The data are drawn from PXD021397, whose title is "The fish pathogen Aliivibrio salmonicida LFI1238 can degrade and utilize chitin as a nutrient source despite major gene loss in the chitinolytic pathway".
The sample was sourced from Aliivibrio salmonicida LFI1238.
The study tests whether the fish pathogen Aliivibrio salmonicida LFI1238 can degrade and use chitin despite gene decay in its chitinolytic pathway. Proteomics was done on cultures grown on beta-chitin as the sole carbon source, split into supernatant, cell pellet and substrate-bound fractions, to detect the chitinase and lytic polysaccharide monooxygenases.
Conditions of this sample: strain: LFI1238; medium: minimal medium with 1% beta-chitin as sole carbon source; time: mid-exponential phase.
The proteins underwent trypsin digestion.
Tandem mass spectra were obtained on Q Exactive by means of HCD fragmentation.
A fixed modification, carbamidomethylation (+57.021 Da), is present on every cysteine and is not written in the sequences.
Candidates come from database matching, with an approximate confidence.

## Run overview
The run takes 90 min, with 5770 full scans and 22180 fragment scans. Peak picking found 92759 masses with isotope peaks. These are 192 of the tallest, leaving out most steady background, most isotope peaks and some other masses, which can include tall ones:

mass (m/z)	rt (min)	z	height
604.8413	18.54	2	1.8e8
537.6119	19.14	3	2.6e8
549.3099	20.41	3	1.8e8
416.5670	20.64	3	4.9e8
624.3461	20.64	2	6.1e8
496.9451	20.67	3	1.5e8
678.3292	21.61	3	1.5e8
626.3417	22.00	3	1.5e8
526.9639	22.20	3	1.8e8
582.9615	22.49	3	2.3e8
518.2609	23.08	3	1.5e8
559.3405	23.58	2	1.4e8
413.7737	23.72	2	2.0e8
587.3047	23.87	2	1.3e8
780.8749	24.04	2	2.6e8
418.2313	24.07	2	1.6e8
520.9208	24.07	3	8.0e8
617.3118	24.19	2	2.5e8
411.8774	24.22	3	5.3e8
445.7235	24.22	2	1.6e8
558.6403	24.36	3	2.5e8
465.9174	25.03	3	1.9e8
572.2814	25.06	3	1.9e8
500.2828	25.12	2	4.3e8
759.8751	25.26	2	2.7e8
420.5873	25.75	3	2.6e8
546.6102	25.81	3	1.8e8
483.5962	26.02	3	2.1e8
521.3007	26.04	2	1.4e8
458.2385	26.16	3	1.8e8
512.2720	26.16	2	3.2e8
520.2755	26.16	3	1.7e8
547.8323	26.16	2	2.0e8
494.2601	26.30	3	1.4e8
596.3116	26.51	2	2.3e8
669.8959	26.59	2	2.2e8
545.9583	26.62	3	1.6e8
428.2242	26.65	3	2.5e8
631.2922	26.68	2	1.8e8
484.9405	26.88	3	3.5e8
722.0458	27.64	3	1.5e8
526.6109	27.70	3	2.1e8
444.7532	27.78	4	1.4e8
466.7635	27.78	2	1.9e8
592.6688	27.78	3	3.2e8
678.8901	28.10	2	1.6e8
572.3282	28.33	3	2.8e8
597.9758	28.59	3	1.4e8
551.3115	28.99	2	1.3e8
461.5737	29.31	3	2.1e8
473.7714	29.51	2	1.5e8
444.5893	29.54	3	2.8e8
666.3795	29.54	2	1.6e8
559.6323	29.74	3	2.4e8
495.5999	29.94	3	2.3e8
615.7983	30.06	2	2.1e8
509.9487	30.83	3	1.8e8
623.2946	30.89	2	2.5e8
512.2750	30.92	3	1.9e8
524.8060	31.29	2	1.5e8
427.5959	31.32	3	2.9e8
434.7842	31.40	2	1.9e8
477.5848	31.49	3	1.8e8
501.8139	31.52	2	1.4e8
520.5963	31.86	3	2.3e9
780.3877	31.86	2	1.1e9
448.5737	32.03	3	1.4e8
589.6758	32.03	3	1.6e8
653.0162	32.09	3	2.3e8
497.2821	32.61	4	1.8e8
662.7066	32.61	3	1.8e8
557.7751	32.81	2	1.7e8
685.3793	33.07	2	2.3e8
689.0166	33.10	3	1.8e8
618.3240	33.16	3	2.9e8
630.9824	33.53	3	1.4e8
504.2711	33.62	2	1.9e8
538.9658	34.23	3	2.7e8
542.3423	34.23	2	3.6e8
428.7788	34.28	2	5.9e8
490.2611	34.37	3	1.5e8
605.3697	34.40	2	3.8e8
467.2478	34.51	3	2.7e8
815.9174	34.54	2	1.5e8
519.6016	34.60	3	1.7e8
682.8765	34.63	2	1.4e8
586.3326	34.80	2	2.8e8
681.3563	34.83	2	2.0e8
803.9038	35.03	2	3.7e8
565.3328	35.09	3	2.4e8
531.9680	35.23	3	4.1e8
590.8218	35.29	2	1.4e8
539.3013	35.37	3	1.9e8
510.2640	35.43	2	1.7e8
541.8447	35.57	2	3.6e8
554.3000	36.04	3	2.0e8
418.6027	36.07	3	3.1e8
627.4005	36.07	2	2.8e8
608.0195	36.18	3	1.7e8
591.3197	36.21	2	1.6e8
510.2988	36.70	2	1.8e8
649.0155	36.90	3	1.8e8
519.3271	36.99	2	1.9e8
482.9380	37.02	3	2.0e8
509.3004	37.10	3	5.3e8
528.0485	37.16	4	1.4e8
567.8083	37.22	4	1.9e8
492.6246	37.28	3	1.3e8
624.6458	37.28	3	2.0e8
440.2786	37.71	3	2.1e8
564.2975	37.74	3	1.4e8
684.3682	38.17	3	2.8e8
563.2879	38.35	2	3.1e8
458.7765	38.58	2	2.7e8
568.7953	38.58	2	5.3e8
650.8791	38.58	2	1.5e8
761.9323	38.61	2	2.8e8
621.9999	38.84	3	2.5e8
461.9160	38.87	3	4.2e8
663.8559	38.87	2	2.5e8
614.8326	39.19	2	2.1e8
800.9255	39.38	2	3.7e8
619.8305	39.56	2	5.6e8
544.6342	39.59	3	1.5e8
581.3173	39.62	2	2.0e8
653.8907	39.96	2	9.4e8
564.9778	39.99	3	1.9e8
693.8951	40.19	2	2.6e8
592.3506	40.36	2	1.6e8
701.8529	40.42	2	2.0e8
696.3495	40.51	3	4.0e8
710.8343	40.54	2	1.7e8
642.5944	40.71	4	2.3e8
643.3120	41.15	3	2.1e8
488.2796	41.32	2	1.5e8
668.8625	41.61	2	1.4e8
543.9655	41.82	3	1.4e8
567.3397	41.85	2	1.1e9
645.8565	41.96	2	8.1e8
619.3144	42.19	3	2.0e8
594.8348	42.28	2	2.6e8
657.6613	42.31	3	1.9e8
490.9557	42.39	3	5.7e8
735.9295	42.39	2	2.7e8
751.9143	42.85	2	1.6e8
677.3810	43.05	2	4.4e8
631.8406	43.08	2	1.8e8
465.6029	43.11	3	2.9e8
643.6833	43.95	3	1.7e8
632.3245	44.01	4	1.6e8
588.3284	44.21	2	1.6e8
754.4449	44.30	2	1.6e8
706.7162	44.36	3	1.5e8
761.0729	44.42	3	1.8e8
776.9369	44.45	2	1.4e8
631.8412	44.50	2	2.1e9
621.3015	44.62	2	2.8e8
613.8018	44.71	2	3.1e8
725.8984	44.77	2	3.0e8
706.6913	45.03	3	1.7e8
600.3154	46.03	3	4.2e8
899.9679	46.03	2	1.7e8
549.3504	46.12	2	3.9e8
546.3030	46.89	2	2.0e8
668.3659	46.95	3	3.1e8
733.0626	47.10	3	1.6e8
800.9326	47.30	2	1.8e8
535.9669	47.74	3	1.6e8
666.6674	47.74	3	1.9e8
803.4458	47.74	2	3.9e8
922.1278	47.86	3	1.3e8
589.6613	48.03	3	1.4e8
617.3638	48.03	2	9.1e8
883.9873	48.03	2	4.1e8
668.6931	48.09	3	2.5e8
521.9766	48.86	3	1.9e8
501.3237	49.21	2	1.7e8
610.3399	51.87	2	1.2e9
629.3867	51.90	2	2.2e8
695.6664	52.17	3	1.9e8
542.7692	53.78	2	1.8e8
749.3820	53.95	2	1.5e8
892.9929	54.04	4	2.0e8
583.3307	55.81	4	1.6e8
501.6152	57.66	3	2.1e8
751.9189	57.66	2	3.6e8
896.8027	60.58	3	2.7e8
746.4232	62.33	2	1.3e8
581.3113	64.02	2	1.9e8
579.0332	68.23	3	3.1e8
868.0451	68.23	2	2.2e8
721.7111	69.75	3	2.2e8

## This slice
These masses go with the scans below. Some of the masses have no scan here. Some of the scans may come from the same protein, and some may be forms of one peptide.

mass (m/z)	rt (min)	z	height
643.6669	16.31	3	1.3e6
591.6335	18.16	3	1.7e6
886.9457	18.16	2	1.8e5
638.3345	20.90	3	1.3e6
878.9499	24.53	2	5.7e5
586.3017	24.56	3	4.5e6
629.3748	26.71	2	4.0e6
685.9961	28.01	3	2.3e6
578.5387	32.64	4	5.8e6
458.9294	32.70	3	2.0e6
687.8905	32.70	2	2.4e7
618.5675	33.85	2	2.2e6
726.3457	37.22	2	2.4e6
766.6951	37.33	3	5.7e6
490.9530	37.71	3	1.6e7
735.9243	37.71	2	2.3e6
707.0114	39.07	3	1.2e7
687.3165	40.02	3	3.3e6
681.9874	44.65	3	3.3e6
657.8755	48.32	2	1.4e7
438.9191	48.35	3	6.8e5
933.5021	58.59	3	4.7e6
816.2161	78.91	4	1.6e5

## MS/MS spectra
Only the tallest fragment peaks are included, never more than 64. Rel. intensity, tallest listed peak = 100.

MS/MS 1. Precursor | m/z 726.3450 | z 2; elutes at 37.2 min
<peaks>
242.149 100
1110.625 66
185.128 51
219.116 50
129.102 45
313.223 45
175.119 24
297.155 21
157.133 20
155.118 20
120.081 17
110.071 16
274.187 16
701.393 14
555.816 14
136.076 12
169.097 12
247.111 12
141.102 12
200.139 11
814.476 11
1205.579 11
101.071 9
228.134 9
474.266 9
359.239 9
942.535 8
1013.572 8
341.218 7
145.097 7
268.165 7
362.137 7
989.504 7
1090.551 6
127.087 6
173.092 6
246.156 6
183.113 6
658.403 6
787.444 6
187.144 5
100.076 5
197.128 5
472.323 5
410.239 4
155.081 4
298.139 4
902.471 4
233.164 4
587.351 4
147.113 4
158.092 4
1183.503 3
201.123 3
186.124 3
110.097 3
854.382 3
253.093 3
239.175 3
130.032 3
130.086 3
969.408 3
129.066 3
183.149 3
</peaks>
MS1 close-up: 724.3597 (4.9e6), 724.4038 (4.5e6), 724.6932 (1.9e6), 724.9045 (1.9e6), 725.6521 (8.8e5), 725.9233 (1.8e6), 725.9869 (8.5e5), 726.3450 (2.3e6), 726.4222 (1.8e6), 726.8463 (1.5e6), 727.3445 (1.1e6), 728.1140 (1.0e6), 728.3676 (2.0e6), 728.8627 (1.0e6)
Best match: M(ox)VDTSDEWILAR (0.99)
Source protein: Beta-ketoacyl-[acyl-carrier-protein] synthase III (fabH, B6EIZ8)
Identified fragments:
219.116 → a2
175.119 → y1
247.111 → b2
1205.579 → y10
359.239 → y3
362.137 → b3
989.504 → y8
1090.551 → y9
246.156 → y2
183.113 → b2-CH4SO
658.403 → y5
787.444 → y6
472.323 → y4
298.139 → b3-CH4SO
902.471 → y7
158.092 → y1-NH3
Further peaks fit a co-eluting peptide: IAGVPAQINIAEVR [z=2] - b2 185.128, b3 242.149, y2 274.187, b4 341.218, y4 474.266, y5 587.351, y6 701.393, y7 814.476, y8 942.535, y9 1013.572, y10 1110.625

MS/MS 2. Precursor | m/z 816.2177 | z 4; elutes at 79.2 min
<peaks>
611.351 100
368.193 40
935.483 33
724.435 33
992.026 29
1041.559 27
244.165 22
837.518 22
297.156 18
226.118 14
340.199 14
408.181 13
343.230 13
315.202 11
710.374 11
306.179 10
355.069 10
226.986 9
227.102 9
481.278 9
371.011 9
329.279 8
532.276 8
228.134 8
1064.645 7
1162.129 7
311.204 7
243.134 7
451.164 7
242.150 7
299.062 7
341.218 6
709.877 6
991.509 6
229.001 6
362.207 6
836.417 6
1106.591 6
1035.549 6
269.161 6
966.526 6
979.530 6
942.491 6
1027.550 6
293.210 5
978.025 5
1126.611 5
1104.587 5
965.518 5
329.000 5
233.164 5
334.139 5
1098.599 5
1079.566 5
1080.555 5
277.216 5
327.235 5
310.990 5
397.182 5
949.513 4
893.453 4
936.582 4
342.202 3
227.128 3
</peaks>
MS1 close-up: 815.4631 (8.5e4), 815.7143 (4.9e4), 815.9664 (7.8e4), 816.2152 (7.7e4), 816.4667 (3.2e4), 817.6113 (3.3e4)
Best match: not identified
Several fragments fit a peptide of similar m/z: VVYSTVDAIEKHVLEADLVIGAVLIPGAAAPK [z=4] - y2 244.165, y3 315.202, b3 362.207, y7 611.351, y8 724.435, y9 837.518, y10 936.582, y12 1064.645

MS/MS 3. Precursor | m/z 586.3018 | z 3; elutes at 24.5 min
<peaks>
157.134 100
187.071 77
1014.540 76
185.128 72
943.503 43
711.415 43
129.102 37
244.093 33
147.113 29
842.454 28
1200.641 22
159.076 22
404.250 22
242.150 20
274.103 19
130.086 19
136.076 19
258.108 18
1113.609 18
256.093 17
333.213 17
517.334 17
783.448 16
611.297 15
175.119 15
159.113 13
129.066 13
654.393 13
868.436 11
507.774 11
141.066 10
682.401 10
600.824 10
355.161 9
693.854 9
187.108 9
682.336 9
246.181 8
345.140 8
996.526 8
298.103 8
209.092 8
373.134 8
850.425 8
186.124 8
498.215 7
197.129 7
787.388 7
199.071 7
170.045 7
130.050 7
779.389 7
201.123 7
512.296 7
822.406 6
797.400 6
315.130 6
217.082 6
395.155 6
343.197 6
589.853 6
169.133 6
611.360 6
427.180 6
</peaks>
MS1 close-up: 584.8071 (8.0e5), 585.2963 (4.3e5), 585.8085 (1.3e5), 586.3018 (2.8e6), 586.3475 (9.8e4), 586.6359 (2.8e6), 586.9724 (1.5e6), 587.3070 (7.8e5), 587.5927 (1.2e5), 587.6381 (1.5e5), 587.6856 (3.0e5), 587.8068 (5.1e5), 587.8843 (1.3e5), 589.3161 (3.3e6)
Best match: IAGEGESVATMGHLASVK (0.99)
Source protein: Beta-ketoacyl-[acyl-carrier-protein] synthase III (fabH, B6EIZ8)
Identified fragments:
157.134 → a2
187.071 → GE internal
1014.540 → y10
185.128 → b2
943.503 → y9
711.415 → y7
129.102 → y1-H2O
244.093 → GEG internal
147.113 → y1
842.454 → y8
1200.641 → y12
159.076 → AS internal
404.250 → y4
242.150 → b3
274.103 → GES internal
130.086 → y1-NH3
258.108 → AGE internal
1113.609 → y11
256.093 → GES-H2O internal
333.213 → y3
517.334 → y5
159.113 → SV-CO internal
129.066 → AG internal
654.393 → y6
507.774 → y10(2+)
141.066 → AS-H2O internal
600.824 → y12(2+)
693.854 → y14(2+)
187.108 → SV internal
246.181 → y2
996.526 → y10-H2O
373.134 → GEGE internal
199.071 → ES-H2O internal
822.406 → y17(2+)
315.130 → AGEG internal
217.082 → ES internal

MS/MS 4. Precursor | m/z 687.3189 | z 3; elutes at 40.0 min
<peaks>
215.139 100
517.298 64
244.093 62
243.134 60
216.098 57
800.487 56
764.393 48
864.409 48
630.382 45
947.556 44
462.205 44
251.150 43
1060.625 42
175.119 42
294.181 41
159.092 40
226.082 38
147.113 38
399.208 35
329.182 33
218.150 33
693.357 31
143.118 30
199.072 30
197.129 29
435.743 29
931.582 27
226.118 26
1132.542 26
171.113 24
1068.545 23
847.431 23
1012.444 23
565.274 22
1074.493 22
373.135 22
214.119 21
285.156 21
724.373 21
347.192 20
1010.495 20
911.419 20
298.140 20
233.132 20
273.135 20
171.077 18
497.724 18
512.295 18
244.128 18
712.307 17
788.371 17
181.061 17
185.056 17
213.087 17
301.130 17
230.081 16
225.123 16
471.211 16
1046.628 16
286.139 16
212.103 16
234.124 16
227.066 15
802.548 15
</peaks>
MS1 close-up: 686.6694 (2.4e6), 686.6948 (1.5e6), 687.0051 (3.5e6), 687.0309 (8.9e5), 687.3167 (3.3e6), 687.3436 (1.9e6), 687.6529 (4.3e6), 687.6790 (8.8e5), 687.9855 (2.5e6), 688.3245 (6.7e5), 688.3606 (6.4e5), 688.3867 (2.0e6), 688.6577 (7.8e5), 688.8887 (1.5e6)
Best match: NEEADKWLYM(ox)AGNEVFK (0.99)
Source protein: Beta-ketoacyl-[acyl-carrier-protein] synthase III (fabH, B6EIZ8)
Identified fragments:
244.093 → b2
216.098 → a2
764.393 → y7
294.181 → y2
159.092 → immonium W
226.082 → b2-H2O
147.113 → y1
693.357 → y6
197.129 → y3(2+)
847.431 → y8-CH4SO
1074.493 → y9
373.135 → b3
1010.495 → y9-CH4SO
227.066 → b2-NH3
Further peaks fit a co-eluting peptide: IHNAEM(ox)QTAVFGILGIEAK [z=3] - y2 218.150, b2 251.150, y3 347.192, y5 517.298, b5 565.274, y6 630.382, b6 712.307, y8 800.487, y9 947.556, y10 1046.628

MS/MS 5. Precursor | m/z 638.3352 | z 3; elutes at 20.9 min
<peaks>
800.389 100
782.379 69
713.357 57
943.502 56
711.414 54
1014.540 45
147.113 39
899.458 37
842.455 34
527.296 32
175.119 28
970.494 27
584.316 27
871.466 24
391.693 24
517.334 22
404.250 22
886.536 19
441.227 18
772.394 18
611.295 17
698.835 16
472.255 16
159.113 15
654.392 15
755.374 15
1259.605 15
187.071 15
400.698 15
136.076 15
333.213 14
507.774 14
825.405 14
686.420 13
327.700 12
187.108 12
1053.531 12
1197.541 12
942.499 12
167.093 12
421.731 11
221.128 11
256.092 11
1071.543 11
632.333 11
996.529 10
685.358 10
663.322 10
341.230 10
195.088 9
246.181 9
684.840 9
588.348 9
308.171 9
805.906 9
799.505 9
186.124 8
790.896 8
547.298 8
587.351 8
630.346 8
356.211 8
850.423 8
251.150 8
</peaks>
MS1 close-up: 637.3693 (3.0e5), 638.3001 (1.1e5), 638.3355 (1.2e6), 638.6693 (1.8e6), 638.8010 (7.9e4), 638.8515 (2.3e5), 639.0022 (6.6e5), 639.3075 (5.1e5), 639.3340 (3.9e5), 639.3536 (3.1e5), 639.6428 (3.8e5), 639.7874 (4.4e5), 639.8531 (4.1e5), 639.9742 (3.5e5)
Compared with scan 3, the neutral mass is about 156.10 Da heavier. Recurring here: that scan's y4, y5, y6, y7, y8, y9, y10 and y10(2+). Moved by the same mass: that scan's b2 to 341.230 (b3 here).
Best match: RIAGEGESVATMGHLASVK (0.99)
Source protein: Beta-ketoacyl-[acyl-carrier-protein] synthase III (fabH, B6EIZ8)
Identified fragments:
800.389 → b8
782.379 → b8-H2O
713.357 → b7
943.502 → y9
711.414 → y7
1014.540 → y10
147.113 → y1
899.458 → b9
842.455 → y8
527.296 → b5
970.494 → b10
584.316 → b6
871.466 → a9
391.693 → b8-H2O(2+)
517.334 → y5
404.250 → y4
441.227 → b9-H2O(2+)
772.394 → a8
698.835 → b14(2+)
472.255 → y9(2+)
159.113 → SV-CO internal
654.392 → y6
755.374 → b15(2+)
1259.605 → b13
187.071 → GE internal
400.698 → b8(2+)
333.213 → y3
507.774 → y10(2+)
825.405 → b17-H2O(2+)
327.700 → y6(2+)
187.108 → SV internal
1053.531 → b11-H2O
942.499 → a10
167.093 → GH-CO internal
421.731 → y8(2+)
1071.543 → b11
632.333 → p-H2O(3+)
996.529 → y10-H2O
685.358 → a7
341.230 → b3
195.088 → GH internal
246.181 → y2
308.171 → GHL internal
790.896 → b16(2+)
356.211 → y7(2+)
251.150 → HL internal

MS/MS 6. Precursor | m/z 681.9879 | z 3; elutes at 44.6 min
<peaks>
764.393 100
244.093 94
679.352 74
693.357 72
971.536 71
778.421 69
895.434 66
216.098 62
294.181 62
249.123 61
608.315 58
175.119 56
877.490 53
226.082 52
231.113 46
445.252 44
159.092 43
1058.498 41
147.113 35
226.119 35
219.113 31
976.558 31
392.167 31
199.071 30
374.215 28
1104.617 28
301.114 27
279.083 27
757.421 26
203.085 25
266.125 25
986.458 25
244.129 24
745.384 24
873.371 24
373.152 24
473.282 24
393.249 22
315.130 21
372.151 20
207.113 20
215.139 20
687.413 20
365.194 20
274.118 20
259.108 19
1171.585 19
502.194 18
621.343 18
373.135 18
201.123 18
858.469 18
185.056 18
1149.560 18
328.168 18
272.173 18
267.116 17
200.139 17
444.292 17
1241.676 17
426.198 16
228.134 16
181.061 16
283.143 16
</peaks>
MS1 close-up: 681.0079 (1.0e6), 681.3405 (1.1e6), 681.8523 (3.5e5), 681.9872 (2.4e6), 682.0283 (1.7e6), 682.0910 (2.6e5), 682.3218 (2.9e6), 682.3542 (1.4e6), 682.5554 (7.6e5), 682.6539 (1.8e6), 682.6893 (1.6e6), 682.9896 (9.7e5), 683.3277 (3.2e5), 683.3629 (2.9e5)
Compared with scan 4, this peptide measures about 15.99 Da lighter. The peaks in common include that scan's b2, b3, y1, y2, y6 and y7. Shifted by that mass: that scan's y9 to 1058.498.
Best match: NEEADKWLYMAGNEVFK (0.99)
Source protein: Beta-ketoacyl-[acyl-carrier-protein] synthase III (fabH, B6EIZ8)
Identified fragments:
764.393 → y7
244.093 → b2
693.357 → y6
895.434 → y8
216.098 → a2
294.181 → y2
226.082 → b2-H2O
159.092 → immonium W
1058.498 → y9
147.113 → y1
301.114 → GNE internal
986.458 → b8
873.371 → b7
393.249 → y3
372.151 → AGNE internal
1171.585 → y10
373.135 → b3
Further peaks fit a co-eluting peptide: EFNEALVHQVVVAYAAGAR [z=3] - y1 175.119, y4 374.215, y5 445.252, y6 608.315, y7 679.352, y8 778.421, y9 877.490, y10 976.558, y11 1104.617, y12 1241.676

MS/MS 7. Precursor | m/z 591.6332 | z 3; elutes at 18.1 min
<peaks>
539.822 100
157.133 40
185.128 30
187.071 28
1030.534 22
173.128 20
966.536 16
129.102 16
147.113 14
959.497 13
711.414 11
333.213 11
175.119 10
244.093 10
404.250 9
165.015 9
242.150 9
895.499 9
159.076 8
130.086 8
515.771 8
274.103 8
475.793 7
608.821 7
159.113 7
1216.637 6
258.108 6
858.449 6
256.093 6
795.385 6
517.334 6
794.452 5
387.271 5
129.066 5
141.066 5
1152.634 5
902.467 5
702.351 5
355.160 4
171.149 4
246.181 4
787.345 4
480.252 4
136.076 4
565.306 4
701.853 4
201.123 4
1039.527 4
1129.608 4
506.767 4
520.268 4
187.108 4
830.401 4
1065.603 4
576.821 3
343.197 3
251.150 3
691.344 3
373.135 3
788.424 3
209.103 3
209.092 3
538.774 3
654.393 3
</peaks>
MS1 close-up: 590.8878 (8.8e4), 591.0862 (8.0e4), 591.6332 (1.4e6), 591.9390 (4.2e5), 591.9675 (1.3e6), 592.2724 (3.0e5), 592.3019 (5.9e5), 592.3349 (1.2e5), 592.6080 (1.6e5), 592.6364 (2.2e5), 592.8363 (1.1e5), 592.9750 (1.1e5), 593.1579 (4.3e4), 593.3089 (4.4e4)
Against scan 3, the neutral mass is about 15.99 Da heavier. Recurring here: that scan's b3, y1, y2, y3, y4, y5, y6 and y7. Moved by the same mass, divided by the ion's charge: scan 3's y8 to 858.449, y9 to 959.497, y10 to 1030.534, y10(2+) to 515.771, y11 to 1129.608.
Best match: IAGEGESVATM(ox)GHLASVK (0.99)
Source protein: Beta-ketoacyl-[acyl-carrier-protein] synthase III (fabH, B6EIZ8)
Identified fragments:
157.133 → a2
185.128 → b2
1030.534 → y10
966.536 → y10-CH4SO
129.102 → y1-H2O
147.113 → y1
959.497 → y9
711.414 → y7
333.213 → y3
244.093 → GEG internal
404.250 → y4
242.150 → b3
895.499 → y9-CH4SO
130.086 → y1-NH3
515.771 → y10(2+)
274.103 → GES internal
608.821 → y12(2+)
1216.637 → y12
258.108 → AGE internal
858.449 → y8
256.093 → GES-H2O internal
517.334 → y5
794.452 → y8-CH4SO
1152.634 → y12-CH4SO
702.351 → y14(2+) M+1
246.181 → y2
480.252 → y9(2+)
565.306 → y11(2+)
701.853 → y14(2+)
1129.608 → y11
506.767 → y10-H2O(2+)
830.401 → y17(2+)
1065.603 → y11-CH4SO
576.821 → y12-CH4SO(2+)
373.135 → GEGE internal
654.393 → y6

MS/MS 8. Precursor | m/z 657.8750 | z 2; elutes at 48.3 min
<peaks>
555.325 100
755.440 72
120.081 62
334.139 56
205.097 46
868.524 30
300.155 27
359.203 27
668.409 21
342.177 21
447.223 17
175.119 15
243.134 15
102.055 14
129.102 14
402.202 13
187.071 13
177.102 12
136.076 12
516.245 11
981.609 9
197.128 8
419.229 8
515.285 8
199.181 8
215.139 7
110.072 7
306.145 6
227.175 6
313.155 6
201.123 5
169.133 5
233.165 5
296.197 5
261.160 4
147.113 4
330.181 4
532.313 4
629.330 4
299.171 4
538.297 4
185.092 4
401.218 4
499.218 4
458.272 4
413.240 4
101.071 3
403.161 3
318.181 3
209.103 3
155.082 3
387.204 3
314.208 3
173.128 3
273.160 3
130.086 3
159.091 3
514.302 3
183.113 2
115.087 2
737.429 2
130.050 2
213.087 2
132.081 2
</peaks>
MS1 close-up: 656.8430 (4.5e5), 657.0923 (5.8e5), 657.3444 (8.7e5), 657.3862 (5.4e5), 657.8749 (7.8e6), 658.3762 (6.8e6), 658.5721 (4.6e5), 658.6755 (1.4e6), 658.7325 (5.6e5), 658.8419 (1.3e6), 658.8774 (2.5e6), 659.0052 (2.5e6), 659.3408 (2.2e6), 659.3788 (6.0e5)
Best match: FGELLSLPVPSR (0.99)
Source protein: Beta-ketoacyl-[acyl-carrier-protein] synthase III (fabH, B6EIZ8)
Identified fragments:
555.325 → y5
755.440 → y7
120.081 → immonium F
334.139 → b3
205.097 → b2
868.524 → y8
300.155 → GEL internal
359.203 → y3
668.409 → y6
342.177 → y3-NH3
447.223 → b4
175.119 → y1
243.134 → EL internal
102.055 → immonium E
187.071 → GE internal
177.102 → a2
981.609 → y9
197.128 → PV internal
419.229 → a4
199.181 → LL-CO internal
215.139 → EL-CO internal
306.145 → a3
227.175 → LL internal
201.123 → LS internal
169.133 → PV-CO internal
296.197 → LLS-H2O internal
629.330 → b6-H2O
538.297 → y5-NH3
185.092 → PS internal
458.272 → y4
413.240 → GELL internal
314.208 → LLS internal
173.128 → LS-CO internal
183.113 → LS-H2O internal
737.429 → y7-H2O

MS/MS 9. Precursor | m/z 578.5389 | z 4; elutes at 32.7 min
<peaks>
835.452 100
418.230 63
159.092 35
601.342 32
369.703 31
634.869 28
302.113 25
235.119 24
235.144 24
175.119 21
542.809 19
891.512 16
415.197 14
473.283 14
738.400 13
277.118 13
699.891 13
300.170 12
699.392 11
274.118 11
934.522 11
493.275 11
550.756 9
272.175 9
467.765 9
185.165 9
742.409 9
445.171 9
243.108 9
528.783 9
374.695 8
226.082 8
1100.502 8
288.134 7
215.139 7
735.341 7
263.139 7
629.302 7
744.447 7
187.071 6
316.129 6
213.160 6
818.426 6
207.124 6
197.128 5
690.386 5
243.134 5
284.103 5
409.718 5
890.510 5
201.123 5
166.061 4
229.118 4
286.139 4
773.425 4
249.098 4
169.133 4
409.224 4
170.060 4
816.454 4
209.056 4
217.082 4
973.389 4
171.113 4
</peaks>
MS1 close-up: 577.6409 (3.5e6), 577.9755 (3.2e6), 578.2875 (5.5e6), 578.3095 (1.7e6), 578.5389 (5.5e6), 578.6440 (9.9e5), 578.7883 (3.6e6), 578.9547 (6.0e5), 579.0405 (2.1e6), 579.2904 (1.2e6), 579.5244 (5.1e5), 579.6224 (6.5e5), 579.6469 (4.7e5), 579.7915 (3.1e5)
Best match: NQM(ox)DKSELDWLVPHQANLR picked at isotope +1 (0.70) / NQMDKSELDW(ox)LVPHQANLR picked at isotope +1 (0.20)
Source protein: Beta-ketoacyl-[acyl-carrier-protein] synthase III (fabH, B6EIZ8)
Identified fragments for the leading candidate:
835.452 → y7
418.230 → y7(2+)
159.092 → immonium W
601.342 → y5
369.703 → y6(2+)
302.113 → DW internal
235.119 → PH internal
175.119 → y1
415.197 → LDW internal
473.283 → y4
738.400 → y6
300.170 → WL internal
274.118 → DW-CO internal
934.522 → y8
272.175 → WL-CO internal
467.765 → y8(2+)
185.165 → LV-CO internal
243.108 → b2
226.082 → b2-NH3
215.139 → EL-CO internal
213.160 → LV internal
818.426 → y7-NH3
207.124 → PH-CO internal
197.128 → VP internal
243.134 → EL internal
409.718 → y7-NH3(2+)
201.123 → LD-CO internal
229.118 → LD internal
169.133 → VP-CO internal
217.082 → SE internal

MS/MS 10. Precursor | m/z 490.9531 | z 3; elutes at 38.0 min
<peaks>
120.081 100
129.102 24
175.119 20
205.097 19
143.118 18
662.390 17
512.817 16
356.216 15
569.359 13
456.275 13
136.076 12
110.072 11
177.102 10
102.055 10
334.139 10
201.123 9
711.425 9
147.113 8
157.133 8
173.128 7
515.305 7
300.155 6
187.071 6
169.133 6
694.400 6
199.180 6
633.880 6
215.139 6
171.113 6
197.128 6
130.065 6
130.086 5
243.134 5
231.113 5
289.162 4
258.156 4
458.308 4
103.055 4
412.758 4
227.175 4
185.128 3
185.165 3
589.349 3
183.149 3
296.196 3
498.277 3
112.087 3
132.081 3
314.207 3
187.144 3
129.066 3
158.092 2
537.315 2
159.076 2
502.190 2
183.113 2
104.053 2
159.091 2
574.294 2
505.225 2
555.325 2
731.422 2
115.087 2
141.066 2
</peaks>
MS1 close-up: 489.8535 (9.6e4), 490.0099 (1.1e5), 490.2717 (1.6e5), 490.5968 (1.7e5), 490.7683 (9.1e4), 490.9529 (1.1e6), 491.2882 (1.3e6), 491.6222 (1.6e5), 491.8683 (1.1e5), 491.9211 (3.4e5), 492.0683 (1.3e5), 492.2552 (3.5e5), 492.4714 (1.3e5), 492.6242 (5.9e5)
Compared with scan 8, this peptide measures about 156.10 Da heavier. Shared peaks include that scan's b2, b3 and y1. Moved by the same mass: that scan's y3 to 515.305 (y4 here), y5 to 711.425 (y6 here).
Best match: FGELLSLPVPSRR (0.99)
Source protein: Beta-ketoacyl-[acyl-carrier-protein] synthase III (fabH, B6EIZ8)
Identified fragments:
120.081 → immonium F
175.119 → y1
205.097 → b2
662.390 → y12(2+)
512.817 → y9(2+)
356.216 → y6(2+)
569.359 → y10(2+)
456.275 → y8(2+)
177.102 → a2
102.055 → immonium E
334.139 → b3
201.123 → LS internal
711.425 → y6
173.128 → LS-CO internal
515.305 → y4
300.155 → GEL internal
187.071 → GE internal
169.133 → PV-CO internal
694.400 → y6-NH3
199.180 → LL-CO internal
633.880 → y11(2+)
215.139 → EL-CO internal
197.128 → PV internal
243.134 → EL internal
258.156 → y4(2+)
412.758 → y7(2+)
227.175 → LL internal
296.196 → LLS-H2O internal
498.277 → y4-NH3
112.087 → immonium R-NH3
314.207 → LLS internal
158.092 → y1-NH3
537.315 → PVPSR internal
159.076 → GE-CO internal
183.113 → LS-H2O internal

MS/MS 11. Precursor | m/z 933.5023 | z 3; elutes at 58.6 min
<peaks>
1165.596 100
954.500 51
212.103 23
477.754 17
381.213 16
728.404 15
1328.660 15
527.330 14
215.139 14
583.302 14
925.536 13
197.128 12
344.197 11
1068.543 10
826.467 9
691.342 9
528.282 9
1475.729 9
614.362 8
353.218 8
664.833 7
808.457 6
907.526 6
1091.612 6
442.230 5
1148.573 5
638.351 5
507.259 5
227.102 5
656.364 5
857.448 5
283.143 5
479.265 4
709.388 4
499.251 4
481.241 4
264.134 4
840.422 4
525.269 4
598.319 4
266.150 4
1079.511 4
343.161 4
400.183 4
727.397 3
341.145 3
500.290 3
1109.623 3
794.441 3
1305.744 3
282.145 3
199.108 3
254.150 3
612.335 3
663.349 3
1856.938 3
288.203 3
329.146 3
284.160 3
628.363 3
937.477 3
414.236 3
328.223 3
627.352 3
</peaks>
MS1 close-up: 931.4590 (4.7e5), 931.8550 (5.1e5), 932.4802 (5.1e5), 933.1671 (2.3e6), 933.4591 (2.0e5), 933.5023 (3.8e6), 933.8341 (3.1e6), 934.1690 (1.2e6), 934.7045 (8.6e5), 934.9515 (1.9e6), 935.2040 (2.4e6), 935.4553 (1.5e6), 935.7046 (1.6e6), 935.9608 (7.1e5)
Best match: not identified

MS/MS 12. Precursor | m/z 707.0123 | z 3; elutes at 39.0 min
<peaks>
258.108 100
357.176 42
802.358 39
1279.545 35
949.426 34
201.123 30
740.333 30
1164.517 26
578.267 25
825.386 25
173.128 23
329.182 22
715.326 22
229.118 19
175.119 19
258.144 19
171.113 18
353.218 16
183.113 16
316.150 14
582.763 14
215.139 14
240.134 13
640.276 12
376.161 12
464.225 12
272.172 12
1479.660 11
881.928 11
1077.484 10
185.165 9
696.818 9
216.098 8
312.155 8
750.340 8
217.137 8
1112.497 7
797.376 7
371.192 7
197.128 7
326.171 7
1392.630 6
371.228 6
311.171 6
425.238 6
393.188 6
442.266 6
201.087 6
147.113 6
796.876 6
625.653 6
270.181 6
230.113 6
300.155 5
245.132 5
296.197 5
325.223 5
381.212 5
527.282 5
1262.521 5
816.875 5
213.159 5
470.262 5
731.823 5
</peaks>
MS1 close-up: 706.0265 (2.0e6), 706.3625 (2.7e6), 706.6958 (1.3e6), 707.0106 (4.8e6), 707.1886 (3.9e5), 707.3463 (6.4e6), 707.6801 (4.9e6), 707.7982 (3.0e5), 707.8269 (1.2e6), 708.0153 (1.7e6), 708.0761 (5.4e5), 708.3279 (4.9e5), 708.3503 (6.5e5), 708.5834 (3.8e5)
Best match: unassigned

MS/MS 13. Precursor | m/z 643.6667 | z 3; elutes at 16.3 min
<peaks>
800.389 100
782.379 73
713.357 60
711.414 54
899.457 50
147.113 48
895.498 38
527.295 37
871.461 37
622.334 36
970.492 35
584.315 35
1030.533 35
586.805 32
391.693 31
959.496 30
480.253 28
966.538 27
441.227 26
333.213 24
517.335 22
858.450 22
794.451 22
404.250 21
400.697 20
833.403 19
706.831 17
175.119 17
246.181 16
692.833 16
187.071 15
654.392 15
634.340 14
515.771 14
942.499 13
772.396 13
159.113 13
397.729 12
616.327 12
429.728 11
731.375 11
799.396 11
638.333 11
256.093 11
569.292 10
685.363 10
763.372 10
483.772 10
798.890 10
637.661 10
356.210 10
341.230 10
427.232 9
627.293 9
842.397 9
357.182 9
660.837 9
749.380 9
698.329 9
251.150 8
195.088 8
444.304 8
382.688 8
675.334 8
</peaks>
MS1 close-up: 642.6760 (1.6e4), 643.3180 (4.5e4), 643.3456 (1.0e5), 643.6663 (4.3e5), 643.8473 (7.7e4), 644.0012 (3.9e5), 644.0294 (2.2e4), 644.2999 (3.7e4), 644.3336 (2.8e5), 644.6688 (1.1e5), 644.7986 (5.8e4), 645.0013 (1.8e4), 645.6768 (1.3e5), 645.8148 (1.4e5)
Compared with scan 5, the neutral mass is about 15.99 Da heavier. The peaks in common include that scan's y1, y2, y3, y4, y5, y6, y7 and y7(2+). Moved by the same mass, divided by the ion's charge: that scan's b14(2+) to 706.831, b15(2+) to 763.372, b16(2+) to 798.890, y8 to 858.450, y8(2+) to 429.728.
Best match: RIAGEGESVATM(ox)GHLASVK (0.99)
Source protein: Beta-ketoacyl-[acyl-carrier-protein] synthase III (fabH, B6EIZ8)
Identified fragments:
800.389 → b8
782.379 → b8-H2O
713.357 → b7
711.414 → y7
899.457 → b9
147.113 → y1
895.498 → y9-CH4SO
527.295 → b5
871.461 → a9
622.334 → p-CH4SO(3+)
970.492 → b10
584.315 → b6
1030.533 → y10
391.693 → b8-H2O(2+)
959.496 → y9
480.253 → y9(2+)
966.538 → y10-CH4SO
441.227 → b9-H2O(2+)
333.213 → y3
517.335 → y5
858.450 → y8
794.451 → y8-CH4SO
404.250 → y4
400.697 → b8(2+)
833.403 → b17-H2O(2+)
706.831 → b14(2+)
246.181 → y2
187.071 → GE internal
654.392 → y6
515.771 → y10(2+)
942.499 → a10
772.396 → a8
397.729 → y8-CH4SO(2+)
429.728 → y8(2+)
799.396 → b16(2+) M+1
685.363 → a7
763.372 → b15(2+)
483.772 → y10-CH4SO(2+)
798.890 → b16(2+)
637.661 → p-H2O(3+)
356.210 → y7(2+)
341.230 → b3
357.182 → b7(2+)
251.150 → HL internal
195.088 → GH internal

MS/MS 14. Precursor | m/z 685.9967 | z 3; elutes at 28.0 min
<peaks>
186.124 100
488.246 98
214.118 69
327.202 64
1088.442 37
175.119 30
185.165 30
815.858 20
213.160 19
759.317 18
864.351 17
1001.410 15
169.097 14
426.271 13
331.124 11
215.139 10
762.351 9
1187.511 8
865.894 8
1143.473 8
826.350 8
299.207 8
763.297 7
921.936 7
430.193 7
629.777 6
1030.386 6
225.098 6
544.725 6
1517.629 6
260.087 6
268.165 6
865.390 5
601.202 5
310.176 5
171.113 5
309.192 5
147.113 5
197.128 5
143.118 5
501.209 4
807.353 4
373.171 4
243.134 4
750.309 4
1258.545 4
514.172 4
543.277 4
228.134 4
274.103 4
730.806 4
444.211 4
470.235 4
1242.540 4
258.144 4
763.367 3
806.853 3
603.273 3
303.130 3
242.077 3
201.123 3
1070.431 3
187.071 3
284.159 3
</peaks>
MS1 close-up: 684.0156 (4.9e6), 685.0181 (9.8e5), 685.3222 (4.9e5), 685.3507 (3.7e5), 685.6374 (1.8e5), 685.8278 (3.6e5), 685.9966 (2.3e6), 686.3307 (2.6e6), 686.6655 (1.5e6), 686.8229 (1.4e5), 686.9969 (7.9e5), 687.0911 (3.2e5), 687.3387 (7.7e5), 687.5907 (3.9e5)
Best match: NVLVIGSDAVSHTCDPTDR (0.99)
Source protein: Beta-ketoacyl-[acyl-carrier-protein] synthase III (fabH, B6EIZ8)
Identified fragments:
186.124 → a2
488.246 → y4
214.118 → b2
327.202 → b3
1088.442 → y9
175.119 → y1
185.165 → VL-CO internal
815.858 → y15(2+)
213.160 → VL internal
759.317 → y14(2+)
864.351 → y7
1001.410 → y8
426.271 → b4
331.124 → GSDA internal
1187.511 → y10
865.894 → y16(2+) M+1
299.207 → a3
763.297 → y6
921.936 → y17(2+)
629.777 → y11(2+)
225.098 → SH internal
544.725 → y9(2+)
1517.629 → y14
260.087 → GSD internal
865.390 → y16(2+)
310.176 → b3-NH3
171.113 → IG internal
309.192 → b3-H2O
143.118 → IG-CO internal
501.209 → y8(2+)
807.353 → y15-NH3(2+)
373.171 → IGSD internal
750.309 → y14-H2O(2+)
1258.545 → y11
514.172 → HTCD internal
274.103 → SDA internal
730.806 → y13(2+)
470.235 → y4-H2O
258.144 → IGS internal
806.853 → y15-H2O(2+)
603.273 → y5
242.077 → GSD-H2O internal
1070.431 → y9-H2O
187.071 → DA internal

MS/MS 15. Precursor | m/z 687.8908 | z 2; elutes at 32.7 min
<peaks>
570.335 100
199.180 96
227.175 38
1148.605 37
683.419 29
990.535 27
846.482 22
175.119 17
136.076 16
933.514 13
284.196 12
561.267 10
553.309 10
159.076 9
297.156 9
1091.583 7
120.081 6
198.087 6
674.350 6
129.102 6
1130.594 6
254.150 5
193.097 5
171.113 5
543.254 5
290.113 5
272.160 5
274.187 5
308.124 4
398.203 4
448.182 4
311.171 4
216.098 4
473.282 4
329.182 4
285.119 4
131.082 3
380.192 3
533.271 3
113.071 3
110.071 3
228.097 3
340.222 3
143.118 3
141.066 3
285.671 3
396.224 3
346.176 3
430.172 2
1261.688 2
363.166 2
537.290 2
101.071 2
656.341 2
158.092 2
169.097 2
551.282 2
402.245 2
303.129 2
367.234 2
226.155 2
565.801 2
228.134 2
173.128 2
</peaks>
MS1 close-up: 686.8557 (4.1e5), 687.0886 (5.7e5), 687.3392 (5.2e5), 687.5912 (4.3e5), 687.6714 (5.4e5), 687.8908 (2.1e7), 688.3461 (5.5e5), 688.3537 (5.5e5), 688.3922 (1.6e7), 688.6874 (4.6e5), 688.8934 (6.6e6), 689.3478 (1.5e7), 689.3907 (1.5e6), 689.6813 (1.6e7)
Best match: ILGTGSYLPAQVR (0.99)
Source protein: Beta-ketoacyl-[acyl-carrier-protein] synthase III (fabH, B6EIZ8)
Identified fragments:
570.335 → y5
199.180 → a2
227.175 → b2
1148.605 → y11
683.419 → y6
990.535 → y9
846.482 → y7
175.119 → y1
136.076 → immonium Y
933.514 → y8
284.196 → b3
553.309 → y5-NH3
159.076 → GT internal
297.156 → PAQ internal
1091.583 → y10
198.087 → GTG-H2O internal
674.350 → b7-H2O
1130.594 → y11-H2O
254.150 → LGT-H2O internal
171.113 → LG internal
290.113 → GSY-H2O internal
272.160 → LGT internal
274.187 → y2
308.124 → GSY internal
216.098 → GTG internal
473.282 → y4
329.182 → LGTG internal
131.082 → GT-CO internal
143.118 → LG-CO internal
141.066 → GT-H2O internal
396.224 → PAQV internal
1261.688 → y12
537.290 → y10-H2O(2+)
101.071 → immonium Q
158.092 → y1-NH3
169.097 → PA internal
402.245 → y3
303.129 → GTGS internal
367.234 → b4-H2O
565.801 → y11-H2O(2+)
228.134 → QV internal

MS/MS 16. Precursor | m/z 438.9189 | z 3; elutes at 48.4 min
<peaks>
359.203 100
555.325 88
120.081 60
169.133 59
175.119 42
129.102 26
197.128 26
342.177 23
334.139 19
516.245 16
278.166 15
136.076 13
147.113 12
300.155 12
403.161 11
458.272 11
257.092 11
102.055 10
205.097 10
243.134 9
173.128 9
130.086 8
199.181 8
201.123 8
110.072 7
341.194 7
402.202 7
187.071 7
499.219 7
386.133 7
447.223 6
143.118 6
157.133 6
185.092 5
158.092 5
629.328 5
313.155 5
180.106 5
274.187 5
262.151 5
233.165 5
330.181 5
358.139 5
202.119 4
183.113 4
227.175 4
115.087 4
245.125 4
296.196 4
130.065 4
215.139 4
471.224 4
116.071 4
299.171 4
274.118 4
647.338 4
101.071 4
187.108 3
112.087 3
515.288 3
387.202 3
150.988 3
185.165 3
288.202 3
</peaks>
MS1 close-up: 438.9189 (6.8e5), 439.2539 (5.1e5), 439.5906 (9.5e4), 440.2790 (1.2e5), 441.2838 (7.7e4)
The same neutral mass as scan 8, in a different charge state and at about the same time. The peaks in common include scan 8's b2, b3, b4, y1, y3, y4 and y5.
Best match: FGELLSLPVPSR (0.99)
Source protein: Beta-ketoacyl-[acyl-carrier-protein] synthase III (fabH, B6EIZ8)
Identified fragments:
359.203 → y3
555.325 → y5
120.081 → immonium F
169.133 → PV-CO internal
175.119 → y1
197.128 → PV internal
342.177 → y3-NH3
334.139 → b3
278.166 → y5(2+)
300.155 → GEL internal
458.272 → y4
102.055 → immonium E
205.097 → b2
243.134 → EL internal
173.128 → LS-CO internal
199.181 → LL-CO internal
201.123 → LS internal
341.194 → y3-H2O
187.071 → GE internal
447.223 → b4
185.092 → PS internal
158.092 → y1-NH3
629.328 → b6-H2O
180.106 → y3(2+)
262.151 → y2
183.113 → LS-H2O internal
227.175 → LL internal
245.125 → y2-NH3
215.139 → EL-CO internal
647.338 → b6
112.087 → immonium R-NH3

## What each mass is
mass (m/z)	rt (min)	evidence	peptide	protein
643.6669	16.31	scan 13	RIAGEGESVATM(ox)GHLASVK	fabH
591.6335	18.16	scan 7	IAGEGESVATM(ox)GHLASVK	fabH
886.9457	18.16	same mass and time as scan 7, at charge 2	IAGEGESVATM(ox)GHLASVK	fabH
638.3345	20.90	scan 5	RIAGEGESVATMGHLASVK	fabH
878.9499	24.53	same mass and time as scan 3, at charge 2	IAGEGESVATMGHLASVK	fabH
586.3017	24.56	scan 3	IAGEGESVATMGHLASVK	fabH
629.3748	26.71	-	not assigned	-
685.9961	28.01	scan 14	NVLVIGSDAVSHTCDPTDR	fabH
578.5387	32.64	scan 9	NQM(ox)DKSELDWLVPHQANLR picked at isotope +1 (site uncertain)	fabH
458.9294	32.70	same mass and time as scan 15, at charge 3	ILGTGSYLPAQVR	fabH
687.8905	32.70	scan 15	ILGTGSYLPAQVR	fabH
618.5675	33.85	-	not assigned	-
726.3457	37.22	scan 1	M(ox)VDTSDEWILAR	fabH
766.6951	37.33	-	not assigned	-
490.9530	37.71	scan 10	FGELLSLPVPSRR	fabH
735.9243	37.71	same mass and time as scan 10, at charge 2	FGELLSLPVPSRR	fabH
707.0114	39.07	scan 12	not assigned	-
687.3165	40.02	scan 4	NEEADKWLYM(ox)AGNEVFK	fabH
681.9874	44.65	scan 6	NEEADKWLYMAGNEVFK	fabH
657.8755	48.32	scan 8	FGELLSLPVPSR	fabH
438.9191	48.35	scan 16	FGELLSLPVPSR	fabH
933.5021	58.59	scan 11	not assigned	-
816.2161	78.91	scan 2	not assigned	-

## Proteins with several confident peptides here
- Scans 1, 3, 4, 5, 6, 7, 8, 9, 10, 13, 14, 15 and 16: 9 peptides of Beta-ketoacyl-[acyl-carrier-protein] synthase III (fabH, B6EIZ8). These scans cover residues 5-17, 25-36, 43-61, 133-151, 185-214 and 231-249 of its 317 residues.